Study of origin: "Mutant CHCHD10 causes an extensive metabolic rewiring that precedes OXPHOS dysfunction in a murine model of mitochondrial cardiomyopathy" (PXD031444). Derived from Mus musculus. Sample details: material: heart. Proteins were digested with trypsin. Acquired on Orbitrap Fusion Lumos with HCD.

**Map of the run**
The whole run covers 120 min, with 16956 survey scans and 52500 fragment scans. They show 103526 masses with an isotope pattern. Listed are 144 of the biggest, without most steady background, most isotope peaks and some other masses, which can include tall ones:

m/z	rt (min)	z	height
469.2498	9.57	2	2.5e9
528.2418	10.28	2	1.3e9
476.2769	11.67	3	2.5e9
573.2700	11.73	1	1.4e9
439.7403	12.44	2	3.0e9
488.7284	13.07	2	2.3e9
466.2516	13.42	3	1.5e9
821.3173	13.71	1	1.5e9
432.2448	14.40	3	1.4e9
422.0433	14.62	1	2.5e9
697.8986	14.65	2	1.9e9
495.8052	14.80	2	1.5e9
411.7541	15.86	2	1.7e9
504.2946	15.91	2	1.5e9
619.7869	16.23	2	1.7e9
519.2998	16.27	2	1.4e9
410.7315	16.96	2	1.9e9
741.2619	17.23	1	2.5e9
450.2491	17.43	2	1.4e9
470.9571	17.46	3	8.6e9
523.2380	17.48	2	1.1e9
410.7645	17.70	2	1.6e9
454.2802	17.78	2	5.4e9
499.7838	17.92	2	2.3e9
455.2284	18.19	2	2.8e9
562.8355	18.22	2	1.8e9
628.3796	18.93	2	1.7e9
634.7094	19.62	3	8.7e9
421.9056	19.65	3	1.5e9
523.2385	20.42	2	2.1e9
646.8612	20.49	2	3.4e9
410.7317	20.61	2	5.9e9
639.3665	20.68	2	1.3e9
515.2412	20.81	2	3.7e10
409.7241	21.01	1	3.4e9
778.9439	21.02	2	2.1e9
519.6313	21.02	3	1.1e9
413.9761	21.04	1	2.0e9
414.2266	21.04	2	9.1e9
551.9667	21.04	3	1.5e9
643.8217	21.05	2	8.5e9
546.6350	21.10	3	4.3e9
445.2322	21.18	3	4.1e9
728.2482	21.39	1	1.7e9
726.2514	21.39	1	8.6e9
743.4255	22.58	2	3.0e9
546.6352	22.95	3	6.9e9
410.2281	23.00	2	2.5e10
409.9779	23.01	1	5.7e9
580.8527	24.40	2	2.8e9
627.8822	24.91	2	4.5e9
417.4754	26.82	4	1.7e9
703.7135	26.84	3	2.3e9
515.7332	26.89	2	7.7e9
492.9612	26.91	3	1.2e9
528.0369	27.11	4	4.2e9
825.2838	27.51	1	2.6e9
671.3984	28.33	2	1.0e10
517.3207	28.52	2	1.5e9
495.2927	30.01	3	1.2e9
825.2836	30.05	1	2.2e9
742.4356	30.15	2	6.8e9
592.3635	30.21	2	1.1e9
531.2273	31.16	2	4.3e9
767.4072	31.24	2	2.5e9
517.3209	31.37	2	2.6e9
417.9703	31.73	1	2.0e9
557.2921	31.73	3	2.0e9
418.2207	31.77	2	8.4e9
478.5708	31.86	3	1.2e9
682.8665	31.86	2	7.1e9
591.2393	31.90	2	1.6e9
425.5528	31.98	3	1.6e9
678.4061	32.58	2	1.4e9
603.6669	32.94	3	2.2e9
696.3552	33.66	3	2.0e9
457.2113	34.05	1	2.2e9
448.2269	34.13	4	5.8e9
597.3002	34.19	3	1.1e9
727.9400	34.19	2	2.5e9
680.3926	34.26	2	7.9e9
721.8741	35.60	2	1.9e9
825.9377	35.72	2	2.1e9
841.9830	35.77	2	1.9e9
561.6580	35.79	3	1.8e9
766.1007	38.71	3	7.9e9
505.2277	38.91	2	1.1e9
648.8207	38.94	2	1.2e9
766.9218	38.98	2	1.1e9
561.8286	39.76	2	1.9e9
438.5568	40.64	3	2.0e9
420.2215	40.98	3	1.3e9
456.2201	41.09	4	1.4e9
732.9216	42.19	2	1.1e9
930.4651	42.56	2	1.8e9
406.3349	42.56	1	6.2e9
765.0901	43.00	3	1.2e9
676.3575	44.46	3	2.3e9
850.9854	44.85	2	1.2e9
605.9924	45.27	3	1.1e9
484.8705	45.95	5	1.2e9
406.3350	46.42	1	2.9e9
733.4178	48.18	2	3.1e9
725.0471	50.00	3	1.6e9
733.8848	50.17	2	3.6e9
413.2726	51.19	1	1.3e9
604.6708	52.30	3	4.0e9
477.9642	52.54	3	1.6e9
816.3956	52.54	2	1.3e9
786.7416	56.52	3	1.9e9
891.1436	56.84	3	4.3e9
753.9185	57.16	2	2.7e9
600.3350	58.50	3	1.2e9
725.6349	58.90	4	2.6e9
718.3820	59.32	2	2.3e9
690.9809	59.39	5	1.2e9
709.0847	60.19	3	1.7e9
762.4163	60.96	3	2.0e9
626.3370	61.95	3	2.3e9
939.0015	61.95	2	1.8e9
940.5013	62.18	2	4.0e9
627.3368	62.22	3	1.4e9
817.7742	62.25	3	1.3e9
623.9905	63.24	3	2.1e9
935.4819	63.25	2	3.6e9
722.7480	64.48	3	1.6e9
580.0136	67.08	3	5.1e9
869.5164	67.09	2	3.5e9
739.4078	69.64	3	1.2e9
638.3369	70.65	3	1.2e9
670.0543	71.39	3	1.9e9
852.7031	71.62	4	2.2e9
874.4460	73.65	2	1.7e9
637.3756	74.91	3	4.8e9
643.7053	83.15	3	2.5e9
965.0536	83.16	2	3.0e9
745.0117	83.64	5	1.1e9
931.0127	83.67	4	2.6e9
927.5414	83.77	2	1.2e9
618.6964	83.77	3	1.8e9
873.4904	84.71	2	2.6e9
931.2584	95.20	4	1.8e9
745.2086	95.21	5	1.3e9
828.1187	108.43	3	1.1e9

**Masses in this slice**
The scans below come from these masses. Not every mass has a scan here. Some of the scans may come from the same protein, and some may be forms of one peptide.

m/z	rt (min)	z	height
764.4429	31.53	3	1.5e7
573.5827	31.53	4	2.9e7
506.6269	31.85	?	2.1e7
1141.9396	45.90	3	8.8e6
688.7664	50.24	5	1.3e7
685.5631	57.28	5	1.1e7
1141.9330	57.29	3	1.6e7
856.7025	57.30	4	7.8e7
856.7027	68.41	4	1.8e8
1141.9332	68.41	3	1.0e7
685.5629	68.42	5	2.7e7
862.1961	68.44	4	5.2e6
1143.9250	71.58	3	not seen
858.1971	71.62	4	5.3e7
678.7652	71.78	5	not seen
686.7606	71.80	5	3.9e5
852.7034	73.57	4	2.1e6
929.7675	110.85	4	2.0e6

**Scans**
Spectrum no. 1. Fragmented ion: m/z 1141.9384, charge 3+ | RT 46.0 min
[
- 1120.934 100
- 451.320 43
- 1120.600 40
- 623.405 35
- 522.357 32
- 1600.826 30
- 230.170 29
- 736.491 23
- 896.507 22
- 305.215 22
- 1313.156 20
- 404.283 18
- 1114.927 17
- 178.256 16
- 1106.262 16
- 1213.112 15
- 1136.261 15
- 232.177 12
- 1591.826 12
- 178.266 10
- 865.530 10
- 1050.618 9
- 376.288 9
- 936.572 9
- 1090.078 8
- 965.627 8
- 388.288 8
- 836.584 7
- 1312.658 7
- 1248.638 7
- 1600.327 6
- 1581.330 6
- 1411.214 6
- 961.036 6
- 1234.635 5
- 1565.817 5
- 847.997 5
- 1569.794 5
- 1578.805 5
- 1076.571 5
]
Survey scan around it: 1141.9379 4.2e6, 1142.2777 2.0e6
Ion assignments: y1 = 451.320, y2 = 522.357, y3 = 623.405, y4 = 736.491, y5 = 865.530, y6 = 936.572, y7 = 1050.618, b1 = 404.283, b2 = 836.584, b3 = 965.627, a1 = 376.288, precursor-CH4SO 3+ = 1120.600, precursor-NH3 3+ = 1136.261, cleaved tag = 305.215, precursor-CH4SO 3+ isotope = 1120.934
Plausible peptides:
  [+304.2071]-VK[+304.2071]EM[+15.9949]TERLEDEEEMNAELTAK[+304.2071]	50%
  [+304.2071]-VK[+304.2071]EMTERLEDEEEM[+15.9949]NAELTAK[+304.2071]	45%
Localization is not certain.

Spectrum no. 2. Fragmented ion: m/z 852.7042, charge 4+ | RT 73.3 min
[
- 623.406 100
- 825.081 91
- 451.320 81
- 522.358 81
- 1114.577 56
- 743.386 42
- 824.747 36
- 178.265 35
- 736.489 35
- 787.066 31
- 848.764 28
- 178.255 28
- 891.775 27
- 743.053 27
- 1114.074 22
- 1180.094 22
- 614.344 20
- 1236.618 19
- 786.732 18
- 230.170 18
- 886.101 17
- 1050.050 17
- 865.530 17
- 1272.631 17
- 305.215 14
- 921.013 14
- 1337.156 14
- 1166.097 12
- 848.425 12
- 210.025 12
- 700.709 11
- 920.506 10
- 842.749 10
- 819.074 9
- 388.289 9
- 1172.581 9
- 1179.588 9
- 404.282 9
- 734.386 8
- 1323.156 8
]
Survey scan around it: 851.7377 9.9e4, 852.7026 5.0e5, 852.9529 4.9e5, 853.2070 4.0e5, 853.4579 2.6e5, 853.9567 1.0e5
Ion assignments: y1 = 451.320, y2 = 522.358, y3 = 623.406, y4 = 736.489, y5 = 865.530, b1 = 404.282, b10 2+ = 920.506, b13 2+ = 1114.074, b13 3+ = 743.053, b14 2+ = 1179.588, b14 3+ = 786.732, b15 2+ = 1236.618, b15 3+ = 824.747, b16 3+ = 848.425, cleaved tag = 305.215, b13 3+ isotope = 743.386, b14 3+ isotope = 787.066, b15 3+ isotope = 825.081, b16 3+ isotope = 848.764, b10 2+ isotope = 921.013, b13 2+ isotope = 1114.577, b14 2+ isotope = 1180.094
Plausible peptides:
  [+304.2071]-VK[+304.2071]EMTERLEDEEEMNAELTAK[+304.2071]	99%

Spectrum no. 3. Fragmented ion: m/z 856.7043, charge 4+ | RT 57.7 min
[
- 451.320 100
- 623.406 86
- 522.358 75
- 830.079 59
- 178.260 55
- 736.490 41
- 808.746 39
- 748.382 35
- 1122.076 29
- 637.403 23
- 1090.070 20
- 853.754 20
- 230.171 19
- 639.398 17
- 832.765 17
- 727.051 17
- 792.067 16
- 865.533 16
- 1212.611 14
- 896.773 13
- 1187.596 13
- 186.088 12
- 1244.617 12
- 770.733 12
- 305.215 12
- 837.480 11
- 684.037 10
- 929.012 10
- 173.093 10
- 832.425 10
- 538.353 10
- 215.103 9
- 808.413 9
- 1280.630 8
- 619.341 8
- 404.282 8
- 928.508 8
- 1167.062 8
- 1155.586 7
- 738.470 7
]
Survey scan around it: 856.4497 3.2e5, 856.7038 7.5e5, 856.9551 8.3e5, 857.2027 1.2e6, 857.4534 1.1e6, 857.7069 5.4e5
Relative to scan 2, the neutral mass is about 16.00 Da heavier. Recurring here: that scan's b1, y1, y2, y3, y4 and y5. Moved by the same mass, divided by the ion's charge: scan 2's b10 2+ to 928.508, b13 2+ to 1122.076, b13 3+ to 748.382, b14 2+ to 1187.596, b14 3+ to 792.067.
Ion assignments: y1 = 451.320, y2 = 522.358, y3 = 623.406, y4 = 736.490, y5 = 865.533, b1 = 404.282, b10 2+ = 928.508, b10 3+ = 619.341, b13 2+ = 1122.076, b13 3+ = 748.382, b14 2+ = 1187.596, b14 3+ = 792.067, b15 2+ = 1244.617, b15 3+ = 830.079, b16 3+ = 853.754, b17 3+ = 896.773, internal TA = 173.093, internal NA = 186.088, cleaved tag = 305.215, b10 2+ isotope = 929.012
Plausible peptides:
  [+304.2071]-VK[+304.2071]EM[+15.9949]TERLEDEEEMNAELTAK[+304.2071]	99%

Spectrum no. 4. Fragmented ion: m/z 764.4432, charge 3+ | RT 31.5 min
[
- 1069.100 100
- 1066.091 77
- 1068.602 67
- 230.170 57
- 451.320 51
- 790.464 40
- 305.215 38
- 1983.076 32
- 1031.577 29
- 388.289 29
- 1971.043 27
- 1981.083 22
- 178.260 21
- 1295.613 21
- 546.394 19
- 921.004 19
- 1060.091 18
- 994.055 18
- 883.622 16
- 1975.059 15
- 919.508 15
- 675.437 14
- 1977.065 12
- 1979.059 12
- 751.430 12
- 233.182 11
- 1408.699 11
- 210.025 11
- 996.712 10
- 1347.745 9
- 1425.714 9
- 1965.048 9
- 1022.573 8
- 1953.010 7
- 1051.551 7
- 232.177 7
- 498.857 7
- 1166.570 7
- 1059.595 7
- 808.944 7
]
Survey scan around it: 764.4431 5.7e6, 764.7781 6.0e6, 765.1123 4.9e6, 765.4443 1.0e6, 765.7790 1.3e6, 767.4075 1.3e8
Ion assignments: y1 = 451.320, y2 = 883.622, y3 = 996.712, y3 2+ = 498.857, y7 2+ = 751.430, y8 2+ = 808.944, b2 = 546.394, b3 = 675.437, b4 = 790.464, b5 = 919.508, b7 = 1166.570, b8 = 1295.613, b9 = 1408.699, b10 2+ = 921.004, cleaved tag = 305.215
Plausible peptides:
  K[+304.2071]LEDEC[+57.0215]SELK[+304.2071]K[+304.2071]	90%
  [+304.2071]-KLEDEC[+57.0215]SELK[+304.2071]K[+304.2071]	5%
Localization is not certain.

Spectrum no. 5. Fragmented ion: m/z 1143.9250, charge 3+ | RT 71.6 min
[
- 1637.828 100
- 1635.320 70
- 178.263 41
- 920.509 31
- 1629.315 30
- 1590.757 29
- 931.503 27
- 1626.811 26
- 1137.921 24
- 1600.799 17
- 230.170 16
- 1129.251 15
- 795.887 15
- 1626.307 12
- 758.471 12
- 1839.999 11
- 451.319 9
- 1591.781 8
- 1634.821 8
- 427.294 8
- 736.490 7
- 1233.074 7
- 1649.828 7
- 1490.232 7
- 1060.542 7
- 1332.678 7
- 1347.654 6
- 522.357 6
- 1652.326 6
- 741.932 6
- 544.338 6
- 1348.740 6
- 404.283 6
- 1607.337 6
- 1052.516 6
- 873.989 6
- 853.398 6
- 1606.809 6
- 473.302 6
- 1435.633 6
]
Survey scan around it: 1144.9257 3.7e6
Relative to scan 2, the neutral mass is about 21.97 Da heavier. Recurring here: scan 2's b1, b10 2+, y1, y2 and y4.
Ion assignments: y1 = 451.319, y2 = 522.357, y4 = 736.490, y9 = 1332.678, y11 = 1590.757, y11 2+ = 795.887, y12 2+ = 853.398, y15 2+ = 1052.516, y18 2+ = 1233.074, b1 = 404.283, b7 2+ = 741.932, b10 = 1839.999, b10 2+ = 920.509, b17 2+ = 1347.654, b20 2+ = 1490.232, precursor-H2O 3+ = 1137.921
Plausible peptides:
  [+304.2071]-VK[+304.2071]EMTERLEDEEEMNAELTAK[+304.2071] + a sodium ion in place of a proton (+21.982 Da) (site open)	90%

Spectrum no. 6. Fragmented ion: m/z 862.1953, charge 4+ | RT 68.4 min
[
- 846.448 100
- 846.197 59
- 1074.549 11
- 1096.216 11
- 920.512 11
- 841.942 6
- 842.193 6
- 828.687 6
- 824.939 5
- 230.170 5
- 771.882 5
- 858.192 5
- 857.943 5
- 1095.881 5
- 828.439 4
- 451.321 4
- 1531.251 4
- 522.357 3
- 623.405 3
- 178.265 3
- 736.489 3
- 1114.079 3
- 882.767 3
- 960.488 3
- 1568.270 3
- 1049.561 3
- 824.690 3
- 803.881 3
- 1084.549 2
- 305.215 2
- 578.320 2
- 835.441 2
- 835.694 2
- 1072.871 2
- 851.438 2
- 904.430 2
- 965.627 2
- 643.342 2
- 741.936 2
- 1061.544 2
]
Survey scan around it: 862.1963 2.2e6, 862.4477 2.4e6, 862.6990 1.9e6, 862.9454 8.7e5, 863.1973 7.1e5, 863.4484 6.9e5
Ion assignments: y1 = 451.321, y2 = 522.357, y3 = 623.405, y4 = 736.489, y11 2+ = 803.881, b3 = 965.627, b7 2+ = 741.936, b10 2+ = 920.512, b12 2+ = 1049.561, b13 2+ = 1114.079, y11-CH4SO 2+ = 771.882, precursor-CH4SO 4+ = 846.197, precursor-NH3 4+ = 857.943, cleaved tag = 305.215, precursor-CH4SO 4+ isotope = 846.448, precursor-NH3 4+ isotope = 858.192
Plausible peptides:
  [+304.2071]-VK[+304.2071]EMTERLEDEEEM[+15.9949]NAELTAK[+304.2071] with a sodium ion in place of a proton (+21.982 Da); the site is not settled	40%
  something unlisted	60%

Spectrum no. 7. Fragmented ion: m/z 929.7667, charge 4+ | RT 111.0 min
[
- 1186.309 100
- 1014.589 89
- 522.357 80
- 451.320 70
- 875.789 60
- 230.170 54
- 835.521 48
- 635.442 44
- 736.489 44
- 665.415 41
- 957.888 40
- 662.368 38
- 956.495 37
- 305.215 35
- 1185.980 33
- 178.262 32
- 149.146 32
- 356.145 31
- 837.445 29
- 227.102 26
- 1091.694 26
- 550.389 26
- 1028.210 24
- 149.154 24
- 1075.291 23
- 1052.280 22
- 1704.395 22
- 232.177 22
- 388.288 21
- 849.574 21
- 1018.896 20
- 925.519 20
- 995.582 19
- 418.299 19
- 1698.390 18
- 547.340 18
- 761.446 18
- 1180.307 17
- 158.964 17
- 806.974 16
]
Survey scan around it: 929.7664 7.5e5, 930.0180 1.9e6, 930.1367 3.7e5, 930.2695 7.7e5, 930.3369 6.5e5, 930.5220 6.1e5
Ion assignments: y1 = 451.320, y2 = 522.357, y3 = 635.442, y4 = 736.489, y5 = 849.574, y7 = 1091.694, y18 3+ = 1018.896, b1 = 418.299, b2 = 547.340, b3 = 662.368, b13 3+ = 837.445, b14 3+ = 875.789, b16 3+ = 956.495, precursor-NH3 4+ = 925.519, cleaved tag = 305.215
Plausible peptides:
  [+304.2071]-LEDEC[+57.0215]SELK[+304.2071]K[+304.2071]DIDDLELTLAK[+304.2071] with a sodium ion in place of a proton (+21.982 Da) (unlocalised)	90%

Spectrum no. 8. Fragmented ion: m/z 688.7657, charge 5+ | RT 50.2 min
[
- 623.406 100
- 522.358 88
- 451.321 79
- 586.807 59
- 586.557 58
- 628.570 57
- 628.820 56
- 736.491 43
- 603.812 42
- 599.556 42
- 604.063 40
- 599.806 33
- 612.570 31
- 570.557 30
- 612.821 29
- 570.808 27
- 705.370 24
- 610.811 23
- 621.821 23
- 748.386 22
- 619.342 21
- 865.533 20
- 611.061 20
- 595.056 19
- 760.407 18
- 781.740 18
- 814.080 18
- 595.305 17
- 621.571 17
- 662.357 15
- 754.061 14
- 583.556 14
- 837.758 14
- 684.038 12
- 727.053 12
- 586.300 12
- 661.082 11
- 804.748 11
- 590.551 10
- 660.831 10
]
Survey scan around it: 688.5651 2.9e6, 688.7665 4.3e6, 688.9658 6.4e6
Compared with scan 3, this peptide measures about 16.00 Da heavier. Recurring here: that scan's b10 3+, b13 3+, y1, y2, y3, y4 and y5.
Ion assignments: y1 = 451.321, y2 = 522.358, y3 = 623.406, y4 = 736.491, y5 = 865.533, b10 3+ = 619.342, b11 3+ = 662.357, b12 3+ = 705.370, b13 3+ = 748.386
Plausible peptides:
  [+304.2071]-VK[+304.2071]EM[+15.9949]TERLEDEEEM[+15.9949]NAELTAK[+304.2071]	90%

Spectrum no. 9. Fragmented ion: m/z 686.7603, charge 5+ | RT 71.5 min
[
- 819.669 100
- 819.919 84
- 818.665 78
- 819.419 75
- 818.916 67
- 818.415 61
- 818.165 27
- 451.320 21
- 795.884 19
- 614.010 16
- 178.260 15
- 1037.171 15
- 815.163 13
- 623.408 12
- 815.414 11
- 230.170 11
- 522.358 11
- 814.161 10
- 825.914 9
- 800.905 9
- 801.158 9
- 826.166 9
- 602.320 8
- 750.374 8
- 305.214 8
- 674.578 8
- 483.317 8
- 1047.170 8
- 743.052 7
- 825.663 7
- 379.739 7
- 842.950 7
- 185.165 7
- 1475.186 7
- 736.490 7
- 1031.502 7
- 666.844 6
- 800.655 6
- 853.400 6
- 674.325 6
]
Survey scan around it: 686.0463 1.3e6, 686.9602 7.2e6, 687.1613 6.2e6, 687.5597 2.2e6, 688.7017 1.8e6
Ion assignments: y1 = 451.320, y2 = 522.358, y3 = 623.408, y4 = 736.490, y8 2+ = 602.320, y9 2+ = 666.844, y11 2+ = 795.884, y12 2+ = 853.400, b3 2+ = 483.317, b10 3+ = 614.010, b13 3+ = 743.052, cleaved tag = 305.214
Plausible peptides:
  [+304.2071]-VK[+304.2071]EMTERLEDEEEMNAELTAK[+304.2071] with a sodium ion in place of a proton (+21.982 Da) (unlocalised)	40%
  something unlisted	60%

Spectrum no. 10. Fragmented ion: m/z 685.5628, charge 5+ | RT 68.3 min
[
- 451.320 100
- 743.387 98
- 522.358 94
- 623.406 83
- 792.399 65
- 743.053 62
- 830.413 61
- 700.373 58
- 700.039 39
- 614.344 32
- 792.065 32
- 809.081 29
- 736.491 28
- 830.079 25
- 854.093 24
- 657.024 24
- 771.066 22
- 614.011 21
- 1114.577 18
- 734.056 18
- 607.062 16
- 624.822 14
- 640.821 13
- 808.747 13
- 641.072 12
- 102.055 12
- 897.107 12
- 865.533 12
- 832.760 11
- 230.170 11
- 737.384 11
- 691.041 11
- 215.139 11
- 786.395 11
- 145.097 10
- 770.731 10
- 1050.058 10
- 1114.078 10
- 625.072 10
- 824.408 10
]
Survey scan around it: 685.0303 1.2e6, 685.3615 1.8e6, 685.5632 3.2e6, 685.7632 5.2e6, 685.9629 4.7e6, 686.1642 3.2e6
The same neutral mass as scan 3, in a different charge state, but 11 min later. A modification may sit on another residue here, which would move the fragments between the two sites. Shared peaks include scan 3's b14 3+, b15 3+, y1, y2, y3, y4 and y5.
Ion assignments: y1 = 451.320, y2 = 522.358, y3 = 623.406, y4 = 736.491, y5 = 865.533, b10 3+ = 614.011, b11 3+ = 657.024, b12 3+ = 700.039, b13 2+ = 1114.078, b13 3+ = 743.053, b14 3+ = 792.065, b15 3+ = 830.079, internal LT = 215.139, immonium E = 102.055, b10 3+ isotope = 614.344, b12 3+ isotope = 700.373, b13 3+ isotope = 743.387, b14 3+ isotope = 792.399, b15 3+ isotope = 830.413, b13 2+ isotope = 1114.577
Plausible peptides:
  [+304.2071]-VK[+304.2071]EMTERLEDEEEM[+15.9949]NAELTAK[+304.2071]	85%
  [+304.2071]-VK[+304.2071]EM[+15.9949]TERLEDEEEMNAELTAK[+304.2071]	15%
Localization is not certain.

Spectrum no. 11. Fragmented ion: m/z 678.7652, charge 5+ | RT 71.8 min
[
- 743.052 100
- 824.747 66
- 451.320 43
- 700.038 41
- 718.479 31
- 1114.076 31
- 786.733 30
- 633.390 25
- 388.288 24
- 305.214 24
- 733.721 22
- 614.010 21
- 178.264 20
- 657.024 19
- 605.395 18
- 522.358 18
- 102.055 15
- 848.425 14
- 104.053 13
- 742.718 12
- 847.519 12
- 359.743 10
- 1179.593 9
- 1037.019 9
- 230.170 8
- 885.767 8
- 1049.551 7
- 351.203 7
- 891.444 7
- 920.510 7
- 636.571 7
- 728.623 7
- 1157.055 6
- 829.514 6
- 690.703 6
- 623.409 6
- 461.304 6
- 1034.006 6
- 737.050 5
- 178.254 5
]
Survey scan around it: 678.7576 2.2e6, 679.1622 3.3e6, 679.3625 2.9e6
Against scan 2, the neutral mass is about 18.00 Da lighter. Shared peaks include scan 2's b13 2+, b13 3+, b14 2+, b14 3+, b15 3+, b16 3+, y1 and y2. Moved by the same mass: scan 2's y3 to 605.395, y4 to 718.479, y5 to 847.519.
Ion assignments: y1 = 451.320, y2 = 522.358, y3 = 605.395, y4 = 718.479, y4 2+ = 359.743, y5 = 847.519, b10 2+ = 920.510, b10 3+ = 614.010, b11 3+ = 657.024, b12 2+ = 1049.551, b12 3+ = 700.038, b13 2+ = 1114.076, b13 3+ = 743.052, b14 2+ = 1179.593, b14 3+ = 786.733, b15 3+ = 824.747, b16 3+ = 848.425, b17 3+ = 891.444, y5-H2O = 829.514, immonium E = 102.055, immonium M = 104.053, cleaved tag = 305.214
Plausible peptides:
  [+304.2071]-VK[+304.2071]EMTERLEDEEEMNAELT[-18.0106]AK[+304.2071]	90%

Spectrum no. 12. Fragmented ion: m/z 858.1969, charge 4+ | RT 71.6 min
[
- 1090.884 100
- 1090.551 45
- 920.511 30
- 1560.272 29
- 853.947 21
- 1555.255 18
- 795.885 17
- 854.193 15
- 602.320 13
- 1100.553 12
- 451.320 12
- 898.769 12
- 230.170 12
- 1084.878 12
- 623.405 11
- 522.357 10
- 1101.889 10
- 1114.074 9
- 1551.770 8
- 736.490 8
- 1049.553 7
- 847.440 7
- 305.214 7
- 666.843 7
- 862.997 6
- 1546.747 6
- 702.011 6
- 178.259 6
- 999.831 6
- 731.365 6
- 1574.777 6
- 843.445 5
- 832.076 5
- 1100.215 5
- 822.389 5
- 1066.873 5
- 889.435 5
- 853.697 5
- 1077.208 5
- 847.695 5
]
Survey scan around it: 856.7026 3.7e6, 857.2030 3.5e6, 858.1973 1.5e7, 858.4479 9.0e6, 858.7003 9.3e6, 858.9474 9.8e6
Ion assignments: nothing assigned
Plausible peptides: no peptide assigned

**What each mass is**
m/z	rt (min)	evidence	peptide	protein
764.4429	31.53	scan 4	K[+304.2071]LEDEC[+57.0215]SELK[+304.2071]K[+304.2071] (site uncertain)	Myh6 (or a close relative)
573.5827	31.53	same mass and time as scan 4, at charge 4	K[+304.2071]LEDEC[+57.0215]SELK[+304.2071]K[+304.2071] (site uncertain)	Myh6 (or a close relative)
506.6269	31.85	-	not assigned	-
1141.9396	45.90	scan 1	[+304.2071]-VK[+304.2071]EM[+15.9949]TERLEDEEEMNAELTAK[+304.2071] (site uncertain)	Myh6 (or a close relative)
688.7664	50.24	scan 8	[+304.2071]-VK[+304.2071]EM[+15.9949]TERLEDEEEM[+15.9949]NAELTAK[+304.2071]	Myh6 (or a close relative)
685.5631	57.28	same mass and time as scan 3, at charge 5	[+304.2071]-VK[+304.2071]EM[+15.9949]TERLEDEEEMNAELTAK[+304.2071]	Myh6 (or a close relative)
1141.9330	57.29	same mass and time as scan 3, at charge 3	[+304.2071]-VK[+304.2071]EM[+15.9949]TERLEDEEEMNAELTAK[+304.2071]	Myh6 (or a close relative)
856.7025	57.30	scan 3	[+304.2071]-VK[+304.2071]EM[+15.9949]TERLEDEEEMNAELTAK[+304.2071]	Myh6 (or a close relative)
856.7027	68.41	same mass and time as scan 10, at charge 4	[+304.2071]-VK[+304.2071]EMTERLEDEEEM[+15.9949]NAELTAK[+304.2071] (site uncertain)	Myh6 (or a close relative)
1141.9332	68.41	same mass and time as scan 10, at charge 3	[+304.2071]-VK[+304.2071]EMTERLEDEEEM[+15.9949]NAELTAK[+304.2071] (site uncertain)	Myh6 (or a close relative)
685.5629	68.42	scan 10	[+304.2071]-VK[+304.2071]EMTERLEDEEEM[+15.9949]NAELTAK[+304.2071] (site uncertain)	Myh6 (or a close relative)
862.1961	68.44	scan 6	[+304.2071]-VK[+304.2071]EMTERLEDEEEM[+15.9949]NAELTAK[+304.2071] + a sodium ion in place of a proton (+21.982 Da) (site open) (only a guess)	Myh6 (or a close relative), if the peptide is right
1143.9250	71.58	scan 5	[+304.2071]-VK[+304.2071]EMTERLEDEEEMNAELTAK[+304.2071] with a sodium ion in place of a proton (+21.982 Da); the site is not settled	Myh6 (or a close relative)
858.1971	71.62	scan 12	not assigned	-
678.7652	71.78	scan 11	[+304.2071]-VK[+304.2071]EMTERLEDEEEMNAELT[-18.0106]AK[+304.2071]	Myh6 (or a close relative)
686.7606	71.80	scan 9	[+304.2071]-VK[+304.2071]EMTERLEDEEEMNAELTAK[+304.2071] with a sodium ion in place of a proton (+21.982 Da) (unlocalised) (only a guess)	Myh6 (or a close relative), if the peptide is right
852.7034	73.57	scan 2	[+304.2071]-VK[+304.2071]EMTERLEDEEEMNAELTAK[+304.2071]	Myh6 (or a close relative)
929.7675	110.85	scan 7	[+304.2071]-LEDEC[+57.0215]SELK[+304.2071]K[+304.2071]DIDDLELTLAK[+304.2071] with a sodium ion in place of a proton (+21.982 Da); the site is not settled	Myh6 (or a close relative)

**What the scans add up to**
- Scans 1, 2, 3, 4, 5, 7, 8, 10 and 11: 3 peptides of Myosin-6 (Myh6, Q02566). These scans cover residues 921-941 and 944-965 of its 1938 residues. Each could also come from a close relative. Scans 6 and 9 may belong here too.